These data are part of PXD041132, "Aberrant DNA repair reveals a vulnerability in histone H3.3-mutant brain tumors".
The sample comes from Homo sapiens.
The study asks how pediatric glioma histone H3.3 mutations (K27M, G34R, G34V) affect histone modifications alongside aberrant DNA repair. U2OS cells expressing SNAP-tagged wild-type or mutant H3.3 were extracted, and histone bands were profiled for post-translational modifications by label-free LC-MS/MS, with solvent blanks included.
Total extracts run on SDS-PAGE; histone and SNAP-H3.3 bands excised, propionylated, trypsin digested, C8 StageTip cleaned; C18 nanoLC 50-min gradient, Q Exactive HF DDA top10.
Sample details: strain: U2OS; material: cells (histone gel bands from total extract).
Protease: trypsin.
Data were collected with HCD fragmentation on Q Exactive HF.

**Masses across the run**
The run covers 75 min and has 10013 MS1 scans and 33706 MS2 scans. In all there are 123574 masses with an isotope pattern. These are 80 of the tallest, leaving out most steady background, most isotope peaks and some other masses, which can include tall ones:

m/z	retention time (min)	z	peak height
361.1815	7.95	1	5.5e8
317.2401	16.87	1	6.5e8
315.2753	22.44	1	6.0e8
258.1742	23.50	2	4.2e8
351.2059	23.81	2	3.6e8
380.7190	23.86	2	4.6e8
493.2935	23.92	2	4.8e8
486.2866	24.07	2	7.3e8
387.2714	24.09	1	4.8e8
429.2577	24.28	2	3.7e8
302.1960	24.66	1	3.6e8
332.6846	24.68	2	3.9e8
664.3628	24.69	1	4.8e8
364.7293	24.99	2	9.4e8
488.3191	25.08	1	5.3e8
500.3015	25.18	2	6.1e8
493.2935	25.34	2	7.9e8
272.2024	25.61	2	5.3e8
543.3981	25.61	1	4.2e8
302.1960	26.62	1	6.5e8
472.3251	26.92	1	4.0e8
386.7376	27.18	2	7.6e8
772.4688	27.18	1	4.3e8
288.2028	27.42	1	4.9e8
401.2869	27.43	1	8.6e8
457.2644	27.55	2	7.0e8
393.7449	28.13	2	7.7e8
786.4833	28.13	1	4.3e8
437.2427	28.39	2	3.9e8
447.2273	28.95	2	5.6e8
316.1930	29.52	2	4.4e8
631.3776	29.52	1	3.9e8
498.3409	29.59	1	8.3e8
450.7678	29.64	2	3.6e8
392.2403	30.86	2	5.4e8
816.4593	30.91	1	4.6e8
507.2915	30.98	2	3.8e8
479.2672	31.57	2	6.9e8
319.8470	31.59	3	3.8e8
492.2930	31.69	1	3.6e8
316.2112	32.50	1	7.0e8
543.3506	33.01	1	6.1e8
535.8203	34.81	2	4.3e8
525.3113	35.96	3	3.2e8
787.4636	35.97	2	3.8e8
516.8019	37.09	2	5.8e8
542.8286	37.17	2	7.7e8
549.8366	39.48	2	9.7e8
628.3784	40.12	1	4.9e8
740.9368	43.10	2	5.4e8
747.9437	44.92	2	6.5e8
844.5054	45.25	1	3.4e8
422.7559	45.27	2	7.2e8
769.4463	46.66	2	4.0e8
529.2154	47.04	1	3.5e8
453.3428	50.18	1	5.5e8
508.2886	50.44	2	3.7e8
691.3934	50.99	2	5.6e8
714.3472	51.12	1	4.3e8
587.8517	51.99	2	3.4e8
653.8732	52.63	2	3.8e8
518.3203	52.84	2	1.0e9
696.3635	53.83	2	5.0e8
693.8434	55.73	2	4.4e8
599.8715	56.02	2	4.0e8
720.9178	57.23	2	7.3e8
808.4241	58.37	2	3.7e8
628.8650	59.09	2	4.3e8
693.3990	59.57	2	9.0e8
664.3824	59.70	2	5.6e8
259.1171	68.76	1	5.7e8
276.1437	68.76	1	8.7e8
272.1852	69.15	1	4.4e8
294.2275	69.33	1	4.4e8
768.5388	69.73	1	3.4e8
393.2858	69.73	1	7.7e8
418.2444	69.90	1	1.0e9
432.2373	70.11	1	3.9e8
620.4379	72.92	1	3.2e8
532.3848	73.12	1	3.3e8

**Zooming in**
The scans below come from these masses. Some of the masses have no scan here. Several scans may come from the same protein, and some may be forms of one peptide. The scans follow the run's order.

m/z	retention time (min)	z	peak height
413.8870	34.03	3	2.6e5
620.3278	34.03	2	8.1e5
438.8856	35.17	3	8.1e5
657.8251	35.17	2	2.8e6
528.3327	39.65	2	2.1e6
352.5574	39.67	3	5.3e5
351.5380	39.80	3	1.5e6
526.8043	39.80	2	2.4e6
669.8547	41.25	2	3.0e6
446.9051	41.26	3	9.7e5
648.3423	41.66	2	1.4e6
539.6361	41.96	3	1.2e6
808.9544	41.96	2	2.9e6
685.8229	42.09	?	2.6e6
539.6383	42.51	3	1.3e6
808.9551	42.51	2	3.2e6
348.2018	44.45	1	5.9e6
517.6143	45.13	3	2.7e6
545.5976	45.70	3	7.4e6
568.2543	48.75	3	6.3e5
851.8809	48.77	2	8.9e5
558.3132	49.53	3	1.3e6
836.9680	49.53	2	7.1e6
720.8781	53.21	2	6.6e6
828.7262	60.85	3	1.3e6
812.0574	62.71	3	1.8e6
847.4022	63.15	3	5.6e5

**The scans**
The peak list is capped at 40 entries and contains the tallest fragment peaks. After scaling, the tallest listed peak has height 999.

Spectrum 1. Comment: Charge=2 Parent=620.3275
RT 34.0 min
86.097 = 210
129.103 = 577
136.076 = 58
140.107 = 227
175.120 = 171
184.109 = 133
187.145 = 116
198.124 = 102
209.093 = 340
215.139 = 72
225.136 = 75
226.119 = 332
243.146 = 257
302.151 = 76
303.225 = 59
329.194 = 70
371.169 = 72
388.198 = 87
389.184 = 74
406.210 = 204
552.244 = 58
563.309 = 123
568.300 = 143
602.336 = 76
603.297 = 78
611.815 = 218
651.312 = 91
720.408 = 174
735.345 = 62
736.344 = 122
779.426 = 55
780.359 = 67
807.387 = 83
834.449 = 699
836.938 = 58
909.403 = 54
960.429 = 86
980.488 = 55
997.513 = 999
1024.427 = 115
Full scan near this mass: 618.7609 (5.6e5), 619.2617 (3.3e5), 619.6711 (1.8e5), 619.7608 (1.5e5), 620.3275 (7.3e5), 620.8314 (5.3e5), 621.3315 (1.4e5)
Putative peptide: NKYNTPK(+56.03)YR (85%)
Source protein: Large ribosomal subunit protein uL18 (RPL5, P46777)
Peak annotations: 136.08 [Imm-Y], 175.12 [y1], 225.14 [b2-H2O], 226.12 [b2-NH3], 243.15 [b2], 302.15 [b5-H2O++], 388.20 [b3-H2O], 389.18 [b3-NH3], 406.21 [b3], 563.31 [y8++], 602.34 [y4-NH3], 611.82 [parent-NH3++], 720.41 [y5], 834.45 [y6], 980.49 [y7-NH3], 997.51 [y7]

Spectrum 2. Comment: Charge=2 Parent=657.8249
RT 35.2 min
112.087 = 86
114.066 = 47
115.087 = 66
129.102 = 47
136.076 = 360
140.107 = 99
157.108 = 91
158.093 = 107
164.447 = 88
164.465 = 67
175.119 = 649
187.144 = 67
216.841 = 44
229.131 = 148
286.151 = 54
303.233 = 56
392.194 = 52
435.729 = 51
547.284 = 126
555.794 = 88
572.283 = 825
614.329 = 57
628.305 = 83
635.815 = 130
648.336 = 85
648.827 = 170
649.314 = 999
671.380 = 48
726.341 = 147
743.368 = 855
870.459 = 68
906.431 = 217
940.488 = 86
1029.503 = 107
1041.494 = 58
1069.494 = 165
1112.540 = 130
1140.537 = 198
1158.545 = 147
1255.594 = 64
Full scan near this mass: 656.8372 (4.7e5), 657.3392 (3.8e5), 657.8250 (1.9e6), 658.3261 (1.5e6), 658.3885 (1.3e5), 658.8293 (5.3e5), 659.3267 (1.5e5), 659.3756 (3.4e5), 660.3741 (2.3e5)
Putative peptide: REGK(+56.03)TDYYAR (90%)
Source protein: Large ribosomal subunit protein uL18 (RPL5, P46777)
Peak annotations: 112.09 [Imm-R-NH3], 136.08 [Imm-Y], 157.11 [y1-H2O], 158.09 [y1-NH3], 175.12 [y1], 229.13 [y2-NH3], 286.15 [b2], 392.19 [y3-NH3], 572.28 [y4], 648.83 [parent-H2O++], 649.31 [parent-NH3++], 726.34 [b6-NH3], 743.37 [b6], 906.43 [b7], 1029.50 [y8], 1041.49 [a8], 1069.49 [b8], 1112.54 [a9], 1140.54 [b9], 1158.55 [y9]

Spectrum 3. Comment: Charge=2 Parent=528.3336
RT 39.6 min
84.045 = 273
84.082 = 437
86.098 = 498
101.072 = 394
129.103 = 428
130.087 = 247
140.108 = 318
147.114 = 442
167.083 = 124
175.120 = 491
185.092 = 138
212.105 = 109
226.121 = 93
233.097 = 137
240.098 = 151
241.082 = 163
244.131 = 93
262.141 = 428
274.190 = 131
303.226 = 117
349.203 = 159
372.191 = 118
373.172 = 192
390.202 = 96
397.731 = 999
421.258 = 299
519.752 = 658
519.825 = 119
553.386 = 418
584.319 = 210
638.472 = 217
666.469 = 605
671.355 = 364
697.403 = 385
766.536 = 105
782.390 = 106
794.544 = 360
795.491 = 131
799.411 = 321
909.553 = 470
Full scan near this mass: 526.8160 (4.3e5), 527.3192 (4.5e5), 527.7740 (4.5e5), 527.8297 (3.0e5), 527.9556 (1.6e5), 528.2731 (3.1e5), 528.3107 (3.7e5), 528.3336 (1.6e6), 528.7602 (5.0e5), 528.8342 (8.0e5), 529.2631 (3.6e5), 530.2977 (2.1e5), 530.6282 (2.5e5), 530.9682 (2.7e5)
Putative peptide: K(+56.03)RLVIQDK (90%)
Source protein: Large ribosomal subunit protein uL18 (RPL5, P46777)
Peak annotations: 84.05 [Imm-Q-NH3], 84.08 [Imm-K-NH3], 86.10 [Imm-L/I], 101.07 [Imm-Q], 129.10 [y1-H2O], 130.09 [y1-NH3], 147.11 [y1], 244.13 [y2-H2O], 262.14 [y2], 372.19 [y3-H2O], 373.17 [y3-NH3], 390.20 [y3], 519.83 [parent-NH3++], 553.39 [b4], 638.47 [a5], 666.47 [b5], 909.55 [b7]

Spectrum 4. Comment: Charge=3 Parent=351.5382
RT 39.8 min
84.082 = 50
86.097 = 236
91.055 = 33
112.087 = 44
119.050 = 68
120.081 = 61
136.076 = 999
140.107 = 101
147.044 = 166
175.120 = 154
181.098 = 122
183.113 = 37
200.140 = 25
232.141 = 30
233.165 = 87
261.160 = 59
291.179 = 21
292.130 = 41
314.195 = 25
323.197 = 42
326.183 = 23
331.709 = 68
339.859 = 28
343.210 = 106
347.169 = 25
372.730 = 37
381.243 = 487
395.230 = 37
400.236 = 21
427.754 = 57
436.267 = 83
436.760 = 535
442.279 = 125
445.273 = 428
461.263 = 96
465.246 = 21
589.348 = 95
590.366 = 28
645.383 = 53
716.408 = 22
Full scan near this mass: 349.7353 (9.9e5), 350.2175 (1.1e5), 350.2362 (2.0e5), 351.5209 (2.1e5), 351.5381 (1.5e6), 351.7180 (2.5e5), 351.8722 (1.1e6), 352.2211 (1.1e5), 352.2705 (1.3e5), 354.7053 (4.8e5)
Putative peptide: YQVK(+56.03)FRR (90%)
Source protein: Large ribosomal subunit protein uL18 (RPL5, P46777)
Peak annotations: 112.09 [Imm-R-NH3], 120.08 [Imm-F], 136.08 [Imm-Y], 175.12 [y1], 292.13 [b2], 314.20 [y2-NH3], 323.20 [y4-NH3++], 331.71 [y4++], 372.73 [y5-NH3++], 381.24 [y5++], 436.76 [y6-NH3++], 445.27 [y6++], 461.26 [y3-NH3], 645.38 [y4-NH3]

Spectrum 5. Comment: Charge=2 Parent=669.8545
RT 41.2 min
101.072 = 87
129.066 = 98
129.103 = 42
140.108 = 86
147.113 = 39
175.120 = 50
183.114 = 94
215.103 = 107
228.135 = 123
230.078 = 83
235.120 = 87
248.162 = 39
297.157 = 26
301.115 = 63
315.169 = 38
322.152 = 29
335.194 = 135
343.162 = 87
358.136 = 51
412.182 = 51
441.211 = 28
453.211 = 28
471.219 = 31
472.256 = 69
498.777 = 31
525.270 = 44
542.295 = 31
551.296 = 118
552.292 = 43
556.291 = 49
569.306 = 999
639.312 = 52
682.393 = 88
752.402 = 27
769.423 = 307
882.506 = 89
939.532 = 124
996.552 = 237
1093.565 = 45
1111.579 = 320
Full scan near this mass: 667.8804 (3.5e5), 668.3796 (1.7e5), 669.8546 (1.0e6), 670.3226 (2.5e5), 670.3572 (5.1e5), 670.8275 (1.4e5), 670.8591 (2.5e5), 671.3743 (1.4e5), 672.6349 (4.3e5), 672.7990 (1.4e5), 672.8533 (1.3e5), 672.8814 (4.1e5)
Putative peptide: GAVDGGLSIPHSTK (99%)
Source protein: Large ribosomal subunit protein uL18 (RPL5, P46777)
Peak annotations: 101.07 [a2], 129.07 [b2], 129.10 [y1-H2O], 147.11 [y1], 215.10 [VD internal], 228.14 [b3], 230.08 [DGG internal], 235.12 [PH internal], 248.16 [y2], 315.17 [a4], 322.15 [PHS internal], 335.19 [y3], 343.16 [b4], 472.26 [y4], 498.78 [y10++], 551.30 [y5-H2O], 556.29 [y11++], 569.31 [y5], 639.31 [b8-H2O], 682.39 [y6], 752.40 [b9-H2O], 769.42 [y7], 882.51 [y8], 939.53 [y9], 996.55 [y10], 1093.57 [y11-H2O], 1111.58 [y11]

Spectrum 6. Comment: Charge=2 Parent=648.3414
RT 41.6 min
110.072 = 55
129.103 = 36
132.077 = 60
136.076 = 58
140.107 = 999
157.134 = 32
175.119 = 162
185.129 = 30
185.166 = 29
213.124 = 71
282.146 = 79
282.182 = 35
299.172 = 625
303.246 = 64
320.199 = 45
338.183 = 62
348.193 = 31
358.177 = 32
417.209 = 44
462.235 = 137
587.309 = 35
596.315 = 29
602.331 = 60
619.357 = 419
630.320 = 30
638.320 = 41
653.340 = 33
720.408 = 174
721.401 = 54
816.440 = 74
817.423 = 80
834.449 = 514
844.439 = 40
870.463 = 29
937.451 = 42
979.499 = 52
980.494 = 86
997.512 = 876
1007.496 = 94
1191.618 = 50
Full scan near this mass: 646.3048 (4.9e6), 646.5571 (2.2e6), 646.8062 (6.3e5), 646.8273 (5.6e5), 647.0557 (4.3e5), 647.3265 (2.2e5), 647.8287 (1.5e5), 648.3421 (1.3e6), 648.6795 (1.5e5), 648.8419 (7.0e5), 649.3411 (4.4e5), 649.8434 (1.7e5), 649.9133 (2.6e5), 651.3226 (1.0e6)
Against scan 1, this peptide measures about 56.03 Da heavier. Recurring here: scan 1's y1, y5, y6 and y7. Shifted by that mass: scan 1's b2 to 299.17, b3 to 462.24.
Putative peptide: NK(+56.03)YNTPK(+56.03)YR (90%)
Source protein: Large ribosomal subunit protein uL18 (RPL5, P46777)
Peak annotations: 136.08 [Imm-Y], 175.12 [y1], 282.15 [b2-NH3], 282.18 [PK(+56.03) internal], 299.17 [b2], 320.20 [K(+56.03)Y-CO internal], 338.18 [y2], 348.19 [K(+56.03)Y internal], 462.24 [b3], 602.33 [y4-NH3], 619.36 [y4], 720.41 [y5], 816.44 [y6-H2O], 817.42 [y6-NH3], 834.45 [y6], 979.50 [y7-H2O], 980.49 [y7-NH3], 997.51 [y7]

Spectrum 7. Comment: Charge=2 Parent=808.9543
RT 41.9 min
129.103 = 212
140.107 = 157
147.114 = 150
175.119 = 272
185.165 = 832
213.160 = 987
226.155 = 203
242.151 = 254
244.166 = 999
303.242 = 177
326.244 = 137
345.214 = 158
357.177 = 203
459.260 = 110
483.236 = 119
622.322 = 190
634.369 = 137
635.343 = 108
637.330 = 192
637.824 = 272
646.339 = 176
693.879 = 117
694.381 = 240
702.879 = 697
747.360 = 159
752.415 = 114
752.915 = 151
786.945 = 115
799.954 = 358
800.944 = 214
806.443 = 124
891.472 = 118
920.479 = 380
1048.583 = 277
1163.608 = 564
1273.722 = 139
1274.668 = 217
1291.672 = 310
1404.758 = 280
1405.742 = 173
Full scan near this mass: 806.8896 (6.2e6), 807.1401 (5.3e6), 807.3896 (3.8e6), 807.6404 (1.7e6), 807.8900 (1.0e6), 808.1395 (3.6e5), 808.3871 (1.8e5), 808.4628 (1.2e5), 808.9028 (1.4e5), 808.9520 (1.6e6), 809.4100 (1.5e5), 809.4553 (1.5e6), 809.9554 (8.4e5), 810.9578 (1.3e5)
Putative peptide: LVIQDKNK(+56.03)YNTPK (90%)
Source protein: Large ribosomal subunit protein uL18 (RPL5, P46777)
Peak annotations: 129.10 [y1-H2O], 147.11 [y1], 185.17 [a2], 213.16 [b2], 226.16 [y2-H2O], 242.15 [IQ internal], 244.17 [y2], 326.24 [b3], 345.21 [y3], 357.18 [IQD internal], 459.26 [y4], 622.32 [y5], 637.33 [y10-H2O++], 637.82 [y10-NH3++], 646.34 [y10++], 693.88 [y11-H2O++], 702.88 [y11++], 752.42 [y12++], 752.92 [y12++ iso1], 799.95 [parent-H2O++], 806.44 [y6], 920.48 [y7], 1048.58 [y8], 1163.61 [y9], 1291.67 [y10], 1404.76 [y11]

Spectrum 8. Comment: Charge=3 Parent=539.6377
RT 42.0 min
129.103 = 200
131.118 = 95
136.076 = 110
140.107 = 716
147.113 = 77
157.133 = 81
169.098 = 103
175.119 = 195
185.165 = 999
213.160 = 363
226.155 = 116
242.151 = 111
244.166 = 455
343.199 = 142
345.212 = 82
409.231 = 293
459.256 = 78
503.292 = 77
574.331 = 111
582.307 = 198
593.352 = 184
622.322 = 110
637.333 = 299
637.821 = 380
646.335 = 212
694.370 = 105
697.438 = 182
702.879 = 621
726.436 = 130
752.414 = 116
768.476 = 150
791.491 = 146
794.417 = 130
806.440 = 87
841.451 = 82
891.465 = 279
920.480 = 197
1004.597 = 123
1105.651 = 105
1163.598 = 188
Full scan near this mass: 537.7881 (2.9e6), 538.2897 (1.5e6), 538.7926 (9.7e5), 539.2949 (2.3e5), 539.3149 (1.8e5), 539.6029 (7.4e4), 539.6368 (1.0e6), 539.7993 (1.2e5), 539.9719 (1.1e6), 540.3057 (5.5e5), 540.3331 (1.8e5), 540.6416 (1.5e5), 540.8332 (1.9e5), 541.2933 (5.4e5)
Same neutral mass as scan 7, in a different charge state and at about the same time. Shared peaks include scan 7's y4, y5, y6, y7, y9, y10++, y11++ and y12++.
Putative peptide: LVIQDKNK(+56.03)YNTPK (90%)
Source protein: Large ribosomal subunit protein uL18 (RPL5, P46777)
Peak annotations: 129.10 [y1-H2O], 136.08 [Imm-Y], 147.11 [y1], 185.17 [a2], 213.16 [b2], 226.16 [y2-H2O], 242.15 [IQ internal], 244.17 [y2], 345.21 [y3], 459.26 [y4], 582.31 [y9++], 622.32 [y5], 637.33 [y10-H2O++], 637.82 [y10-NH3++], 646.34 [y10++], 694.37 [y11-NH3++], 702.88 [y11++], 752.41 [y12++], 806.44 [y6], 920.48 [y7], 1163.60 [y9]

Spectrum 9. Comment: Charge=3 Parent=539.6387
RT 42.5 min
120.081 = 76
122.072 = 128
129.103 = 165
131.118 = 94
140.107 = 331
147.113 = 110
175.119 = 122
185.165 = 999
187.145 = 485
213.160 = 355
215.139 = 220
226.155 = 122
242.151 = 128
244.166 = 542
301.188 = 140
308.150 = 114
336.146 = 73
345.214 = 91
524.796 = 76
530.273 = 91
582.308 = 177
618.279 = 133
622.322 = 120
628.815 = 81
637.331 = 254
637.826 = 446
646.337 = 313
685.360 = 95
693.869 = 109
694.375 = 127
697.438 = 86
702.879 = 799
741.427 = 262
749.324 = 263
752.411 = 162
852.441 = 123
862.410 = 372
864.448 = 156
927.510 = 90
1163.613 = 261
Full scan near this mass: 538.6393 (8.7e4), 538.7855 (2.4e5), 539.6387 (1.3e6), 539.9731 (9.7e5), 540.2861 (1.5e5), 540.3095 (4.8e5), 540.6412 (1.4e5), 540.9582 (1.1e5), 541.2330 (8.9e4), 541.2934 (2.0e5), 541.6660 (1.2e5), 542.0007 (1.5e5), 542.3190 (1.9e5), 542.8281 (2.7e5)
Same neutral mass as scan 7, in a different charge state. A modification may sit on another residue here, which would move the fragments between the two sites. Shared peaks include scan 7's y1, y2, y3, y5, y9, y10++, y11++ and y12++.
Putative peptide: LVIQDK(+56.03)NKYNTPK (85%)
Source protein: Large ribosomal subunit protein uL18 (RPL5, P46777)
Peak annotations: 129.10 [y1-H2O], 147.11 [y1], 185.17 [a2], 213.16 [b2], 226.16 [y2-H2O], 242.15 [IQ internal], 244.17 [y2], 345.21 [y3], 524.80 [y8++], 582.31 [y9++], 622.32 [y5], 637.33 [y10-H2O++], 637.83 [y10-NH3++], 646.34 [y10++], 693.87 [y11-H2O++], 694.38 [y11-H2O++ iso1], 702.88 [y11++], 752.41 [y12++], 1163.61 [y9]

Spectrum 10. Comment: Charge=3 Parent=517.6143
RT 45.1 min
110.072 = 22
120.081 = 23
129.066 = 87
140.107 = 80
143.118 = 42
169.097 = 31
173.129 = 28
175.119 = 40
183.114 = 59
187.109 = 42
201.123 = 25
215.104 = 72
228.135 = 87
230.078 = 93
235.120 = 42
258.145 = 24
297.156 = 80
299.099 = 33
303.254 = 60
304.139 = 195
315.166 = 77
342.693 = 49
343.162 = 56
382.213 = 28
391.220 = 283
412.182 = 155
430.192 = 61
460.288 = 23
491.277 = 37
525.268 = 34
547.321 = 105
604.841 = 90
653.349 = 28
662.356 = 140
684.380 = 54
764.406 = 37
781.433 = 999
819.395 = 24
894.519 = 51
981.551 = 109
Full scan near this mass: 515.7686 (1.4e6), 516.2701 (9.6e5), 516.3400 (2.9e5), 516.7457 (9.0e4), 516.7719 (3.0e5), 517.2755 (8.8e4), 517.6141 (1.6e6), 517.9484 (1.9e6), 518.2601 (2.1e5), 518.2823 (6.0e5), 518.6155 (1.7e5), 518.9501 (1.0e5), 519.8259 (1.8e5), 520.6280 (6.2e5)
Compared with scan 5, this peptide measures about 212.13 Da heavier. Recurring here: that scan's b2, b3 and b4. Moved by the same mass: that scan's y2 to 460.29 (y3 here), y3 to 547.32 (y4 here), y4 to 684.38 (y5 here), y5 to 781.43 (y6 here), y6 to 894.52 (y7 here).
Putative peptide: GAVDGGLSIPHSTK(+56.03)R (85%)
Source protein: Large ribosomal subunit protein uL18 (RPL5, P46777)
Peak annotations: 110.07 [Imm-H], 129.07 [b2], 173.13 [LS-CO internal], 175.12 [y1], 183.11 [LS-H2O internal], 187.11 [VD-CO internal], 201.12 [LS internal], 215.10 [VD internal], 228.14 [b3], 230.08 [DGG internal], 235.12 [PH internal], 258.15 [GLS internal], 315.17 [a4], 342.69 [y5++], 343.16 [b4], 382.21 [y6-H2O++], 391.22 [y6++], 460.29 [y3], 491.28 [y8++], 547.32 [y4], 604.84 [y11++], 653.35 [y12-H2O++], 662.36 [y12++], 684.38 [y5], 764.41 [y6-NH3], 781.43 [y6], 894.52 [y7], 981.55 [y8]

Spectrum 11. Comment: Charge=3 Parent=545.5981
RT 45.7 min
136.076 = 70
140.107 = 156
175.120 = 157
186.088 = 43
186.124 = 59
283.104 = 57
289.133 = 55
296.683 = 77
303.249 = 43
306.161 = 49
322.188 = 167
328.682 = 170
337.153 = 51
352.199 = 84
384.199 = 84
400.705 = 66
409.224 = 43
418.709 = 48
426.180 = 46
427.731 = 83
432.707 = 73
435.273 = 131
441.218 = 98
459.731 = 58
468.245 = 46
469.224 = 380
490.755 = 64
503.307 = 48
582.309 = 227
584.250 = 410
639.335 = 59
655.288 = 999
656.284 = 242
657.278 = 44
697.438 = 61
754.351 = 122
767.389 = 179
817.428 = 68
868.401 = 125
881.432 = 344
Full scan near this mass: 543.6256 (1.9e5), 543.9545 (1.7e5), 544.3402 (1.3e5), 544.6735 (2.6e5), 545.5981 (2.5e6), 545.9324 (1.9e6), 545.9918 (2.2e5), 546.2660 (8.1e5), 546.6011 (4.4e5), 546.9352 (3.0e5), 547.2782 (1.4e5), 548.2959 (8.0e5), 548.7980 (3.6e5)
Putative peptide: K(+56.03)HIM(+15.99)GQNVADYMR (80%); or (+56.03)-KHIM(+15.99)GQNVADYMR (10%)
Same sequence; the site is what is uncertain.
Source protein: Large ribosomal subunit protein uL18 (RPL5, P46777)
Peak annotations under the best match: 136.08 [Imm-Y], 175.12 [y1], 186.09 [GQ internal], 289.13 [y2-NH3], 306.16 [y2], 322.19 [b2], 384.20 [b6++], 432.71 [b7-NH3++], 435.27 [b3], 441.22 [b7++], 469.22 [y3], 490.76 [b8++], 582.31 [b4], 584.25 [y4], 639.34 [b5], 655.29 [y5], 754.35 [y6], 767.39 [b6], 868.40 [y7], 881.43 [b7]

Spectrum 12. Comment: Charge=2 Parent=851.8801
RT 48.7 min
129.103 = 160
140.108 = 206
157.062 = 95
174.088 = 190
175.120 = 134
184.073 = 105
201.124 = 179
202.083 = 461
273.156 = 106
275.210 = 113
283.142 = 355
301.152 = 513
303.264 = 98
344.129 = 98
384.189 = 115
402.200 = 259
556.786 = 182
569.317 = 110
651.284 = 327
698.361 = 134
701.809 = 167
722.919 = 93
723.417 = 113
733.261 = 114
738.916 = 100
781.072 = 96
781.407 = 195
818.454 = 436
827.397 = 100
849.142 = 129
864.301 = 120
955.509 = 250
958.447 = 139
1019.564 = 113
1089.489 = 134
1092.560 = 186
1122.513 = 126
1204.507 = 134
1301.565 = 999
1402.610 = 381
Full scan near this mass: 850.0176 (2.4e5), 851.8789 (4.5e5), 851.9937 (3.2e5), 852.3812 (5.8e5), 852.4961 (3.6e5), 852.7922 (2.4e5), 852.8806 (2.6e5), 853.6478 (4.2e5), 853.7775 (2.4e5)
Putative peptide: NSVTPDMMEEMYKK (99%)
Source protein: Large ribosomal subunit protein uL18 (RPL5, P46777)
Peak annotations: 129.10 [y1-H2O], 174.09 [a2], 184.07 [b2-H2O], 201.12 [VT internal], 202.08 [b2], 273.16 [a3], 275.21 [y2], 283.14 [b3-H2O], 301.15 [b3], 344.13 [PDM internal], 384.19 [b4-H2O], 402.20 [b4], 569.32 [y4], 651.28 [y10++], 698.36 [y5], 701.81 [y11++], 733.26 [PDMMEE internal], 827.40 [y6], 958.45 [y7], 1089.49 [y8], 1204.51 [y9], 1301.57 [y10], 1402.61 [y11]

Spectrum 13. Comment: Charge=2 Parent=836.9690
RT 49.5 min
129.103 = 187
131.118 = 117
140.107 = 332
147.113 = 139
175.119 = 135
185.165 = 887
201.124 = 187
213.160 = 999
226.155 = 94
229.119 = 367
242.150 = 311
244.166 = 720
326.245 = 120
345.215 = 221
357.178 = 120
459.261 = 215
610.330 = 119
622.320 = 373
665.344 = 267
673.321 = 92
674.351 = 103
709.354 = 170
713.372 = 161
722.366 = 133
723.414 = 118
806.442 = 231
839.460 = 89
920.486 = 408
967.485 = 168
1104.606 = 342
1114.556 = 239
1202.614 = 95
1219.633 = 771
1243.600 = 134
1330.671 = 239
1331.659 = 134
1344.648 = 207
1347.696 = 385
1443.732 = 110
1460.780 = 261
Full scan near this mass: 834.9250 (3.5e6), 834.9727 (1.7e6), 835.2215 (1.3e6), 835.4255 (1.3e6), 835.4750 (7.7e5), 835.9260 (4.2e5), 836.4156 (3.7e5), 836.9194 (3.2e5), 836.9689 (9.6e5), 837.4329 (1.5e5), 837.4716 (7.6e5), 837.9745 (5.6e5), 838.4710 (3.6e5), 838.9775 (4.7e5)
Compared with scan 9, this peptide measures about 56.03 Da heavier. Recurring here: that scan's b2, y1, y2, y3 and y5. Moved by the same mass, divided by the ion's charge: that scan's y9 to 1219.63, y10++ to 674.35.
Putative peptide: LVIQDK(+56.03)NK(+56.03)YNTPK (90%)
Source protein: Large ribosomal subunit protein uL18 (RPL5, P46777)
Peak annotations: 129.10 [y1-H2O], 147.11 [y1], 185.17 [a2], 213.16 [b2], 226.16 [y2-H2O], 242.15 [IQ internal], 244.17 [y2], 326.25 [b3], 345.22 [y3], 357.18 [IQD internal], 459.26 [y4], 622.32 [y5], 665.34 [y10-H2O++], 674.35 [y10++], 806.44 [y6], 920.49 [y7], 1104.61 [y8], 1202.61 [y9-NH3], 1219.63 [y9], 1330.67 [y10-NH3], 1347.70 [y10], 1460.78 [y11]

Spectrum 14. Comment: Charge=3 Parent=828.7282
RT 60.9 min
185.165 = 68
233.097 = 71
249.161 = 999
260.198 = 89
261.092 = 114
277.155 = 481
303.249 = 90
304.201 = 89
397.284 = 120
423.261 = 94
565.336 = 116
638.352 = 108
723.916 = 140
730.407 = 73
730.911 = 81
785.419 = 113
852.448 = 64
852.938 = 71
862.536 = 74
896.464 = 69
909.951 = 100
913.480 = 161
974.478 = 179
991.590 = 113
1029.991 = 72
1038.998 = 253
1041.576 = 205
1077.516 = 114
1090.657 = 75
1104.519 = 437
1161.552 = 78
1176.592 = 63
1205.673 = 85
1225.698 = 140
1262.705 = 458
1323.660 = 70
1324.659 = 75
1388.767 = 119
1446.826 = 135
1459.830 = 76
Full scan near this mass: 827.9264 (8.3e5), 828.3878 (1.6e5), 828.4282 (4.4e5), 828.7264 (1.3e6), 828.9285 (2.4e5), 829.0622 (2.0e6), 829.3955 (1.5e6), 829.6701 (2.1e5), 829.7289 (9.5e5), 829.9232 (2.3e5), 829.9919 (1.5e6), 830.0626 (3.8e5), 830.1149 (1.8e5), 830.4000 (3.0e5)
Putative peptide: YLMEEDEDAYK(+56.03)KQFSQYIK (90%)
Source protein: Large ribosomal subunit protein uL18 (RPL5, P46777)
Peak annotations: 233.10 [ME-CO internal], 249.16 [a2], 260.20 [y2], 261.09 [ME internal], 277.16 [b2], 423.26 [y3], 638.35 [y5], 730.41 [y11++], 730.91 [y11++ iso1], 785.42 [y6], 852.45 [y13++], 896.46 [y7-NH3], 909.95 [y14++], 913.48 [y7], 974.48 [y15++], 1029.99 [y16-H2O++], 1039.00 [y16++], 1041.58 [y8], 1104.52 [y17++], 1225.70 [y9], 1388.77 [y10]

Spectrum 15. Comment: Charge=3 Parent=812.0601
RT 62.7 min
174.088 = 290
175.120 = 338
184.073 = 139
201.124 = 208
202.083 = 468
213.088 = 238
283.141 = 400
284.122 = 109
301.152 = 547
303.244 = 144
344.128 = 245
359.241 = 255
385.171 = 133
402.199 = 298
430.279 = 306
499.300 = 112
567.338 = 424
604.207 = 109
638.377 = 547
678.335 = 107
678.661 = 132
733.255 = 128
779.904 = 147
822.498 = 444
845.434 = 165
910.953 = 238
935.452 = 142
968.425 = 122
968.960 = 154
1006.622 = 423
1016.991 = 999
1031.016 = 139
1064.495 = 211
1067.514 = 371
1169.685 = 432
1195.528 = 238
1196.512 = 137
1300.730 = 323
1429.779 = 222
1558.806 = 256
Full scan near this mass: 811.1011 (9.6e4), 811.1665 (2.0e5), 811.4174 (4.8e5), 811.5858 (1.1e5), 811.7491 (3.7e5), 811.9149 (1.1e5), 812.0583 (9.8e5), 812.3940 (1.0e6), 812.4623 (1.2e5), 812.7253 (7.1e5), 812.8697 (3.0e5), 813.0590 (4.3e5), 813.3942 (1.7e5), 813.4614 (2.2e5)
Relative to scan 12, this peptide measures about 731.41 Da heavier. Recurring here: scan 12's b2, b3 and b4. Moved by the same mass, divided by the ion's charge: that scan's y2 to 1006.62 (y8 here), y4 to 1300.73 (y10 here), y5 to 1429.78 (y11 here), y6 to 1558.81 (y12 here), y10++ to 1016.99 (y16++ here).
Putative peptide: NSVTPDMMEEMYK(+56.03)K(+56.03)AHAAIR (90%)
Source protein: Large ribosomal subunit protein uL18 (RPL5, P46777)
Peak annotations: 174.09 [a2], 175.12 [y1], 184.07 [b2-H2O], 201.12 [VT internal], 202.08 [b2], 213.09 [PD internal], 283.14 [b3-H2O], 284.12 [b3-NH3], 301.15 [b3], 344.13 [PDM internal], 359.24 [y3], 385.17 [b4-NH3], 402.20 [b4], 430.28 [y4], 567.34 [y5], 638.38 [y6], 733.26 [PDMMEE internal], 779.90 [y12++], 822.50 [y7], 845.43 [y13++], 910.95 [y14++], 1006.62 [y8], 1016.99 [y16++], 1067.51 [y17++], 1169.69 [y9], 1300.73 [y10], 1429.78 [y11], 1558.81 [y12]

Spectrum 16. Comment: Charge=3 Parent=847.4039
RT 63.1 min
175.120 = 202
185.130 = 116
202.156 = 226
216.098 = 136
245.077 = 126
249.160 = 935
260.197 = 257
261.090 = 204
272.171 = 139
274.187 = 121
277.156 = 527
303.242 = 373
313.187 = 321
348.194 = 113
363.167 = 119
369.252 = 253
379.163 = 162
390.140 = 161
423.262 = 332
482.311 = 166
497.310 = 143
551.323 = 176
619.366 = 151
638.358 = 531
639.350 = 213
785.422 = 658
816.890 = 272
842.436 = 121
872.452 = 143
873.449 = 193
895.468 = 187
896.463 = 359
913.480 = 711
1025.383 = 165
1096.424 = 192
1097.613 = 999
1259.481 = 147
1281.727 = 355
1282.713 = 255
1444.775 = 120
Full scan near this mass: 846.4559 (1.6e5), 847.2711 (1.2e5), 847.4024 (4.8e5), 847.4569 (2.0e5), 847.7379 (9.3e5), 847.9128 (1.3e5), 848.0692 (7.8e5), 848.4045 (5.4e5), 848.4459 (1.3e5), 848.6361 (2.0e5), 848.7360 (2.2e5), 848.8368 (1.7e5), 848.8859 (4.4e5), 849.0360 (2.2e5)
Compared with scan 14, this peptide measures about 56.03 Da heavier. Recurring here: that scan's b2, y2, y3, y5, y6 and y7. Moved by the same mass: scan 14's y8 to 1097.61, y9 to 1281.73, y10 to 1444.78.
Putative peptide: YLMEEDEDAYK(+56.03)K(+56.03)QFSQYIK (90%)
Source protein: Large ribosomal subunit protein uL18 (RPL5, P46777)
Peak annotations: 216.10 [SQ internal], 245.08 [ED internal], 249.16 [a2], 260.20 [y2], 261.09 [ME internal], 277.16 [b2], 313.19 [K(+56.03)Q internal], 348.19 [YK(+56.03) internal], 363.17 [QFS internal], 369.25 [K(+56.03)K(+56.03) internal], 379.16 [SQY internal], 423.26 [y3], 497.31 [K(+56.03)K(+56.03)Q internal], 551.32 [y4], 638.36 [y5], 785.42 [y6], 895.47 [y7-H2O], 896.46 [y7-NH3], 913.48 [y7], 1025.38 [b8], 1096.42 [b9], 1097.61 [y8], 1259.48 [b10], 1281.73 [y9], 1444.78 [y10]

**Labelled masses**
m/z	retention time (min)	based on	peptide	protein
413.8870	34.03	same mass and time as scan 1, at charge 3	NKYNTPK(+56.03)YR	RPL5
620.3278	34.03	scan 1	NKYNTPK(+56.03)YR	RPL5
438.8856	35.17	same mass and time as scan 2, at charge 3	REGK(+56.03)TDYYAR	RPL5
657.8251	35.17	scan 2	REGK(+56.03)TDYYAR	RPL5
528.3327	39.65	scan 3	K(+56.03)RLVIQDK	RPL5
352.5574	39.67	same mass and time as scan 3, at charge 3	K(+56.03)RLVIQDK	RPL5
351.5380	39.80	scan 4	YQVK(+56.03)FRR	RPL5
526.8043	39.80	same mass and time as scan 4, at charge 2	YQVK(+56.03)FRR	RPL5
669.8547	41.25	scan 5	GAVDGGLSIPHSTK	RPL5
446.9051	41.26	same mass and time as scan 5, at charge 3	GAVDGGLSIPHSTK	RPL5
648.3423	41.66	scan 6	NK(+56.03)YNTPK(+56.03)YR	RPL5
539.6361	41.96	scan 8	LVIQDKNK(+56.03)YNTPK	RPL5
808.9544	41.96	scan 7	LVIQDKNK(+56.03)YNTPK	RPL5
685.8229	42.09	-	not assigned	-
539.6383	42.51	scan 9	LVIQDK(+56.03)NKYNTPK	RPL5
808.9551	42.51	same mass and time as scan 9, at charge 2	LVIQDK(+56.03)NKYNTPK	RPL5
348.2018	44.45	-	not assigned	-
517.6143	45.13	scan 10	GAVDGGLSIPHSTK(+56.03)R	RPL5
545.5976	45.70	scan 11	K(+56.03)HIM(+15.99)GQNVADYMR (site uncertain)	RPL5
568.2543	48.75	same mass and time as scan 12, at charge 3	NSVTPDMMEEMYKK	RPL5
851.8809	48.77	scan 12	NSVTPDMMEEMYKK	RPL5
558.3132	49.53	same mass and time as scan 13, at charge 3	LVIQDK(+56.03)NK(+56.03)YNTPK	RPL5
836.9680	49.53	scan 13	LVIQDK(+56.03)NK(+56.03)YNTPK	RPL5
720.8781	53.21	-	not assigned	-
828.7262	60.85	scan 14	YLMEEDEDAYK(+56.03)KQFSQYIK	RPL5
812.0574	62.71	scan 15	NSVTPDMMEEMYK(+56.03)K(+56.03)AHAAIR	RPL5
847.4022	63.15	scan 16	YLMEEDEDAYK(+56.03)K(+56.03)QFSQYIK	RPL5

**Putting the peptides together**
- Scans 1, 2, 3, 4, 5, 6, 7, 8, 9, 10, 11, 12, 13, 14, 15 and 16: 11 peptides of Large ribosomal subunit protein uL18 (RPL5, P46777). These scans cover residues 16-22, 24-50, 165-179 and 197-248 of its 297 residues.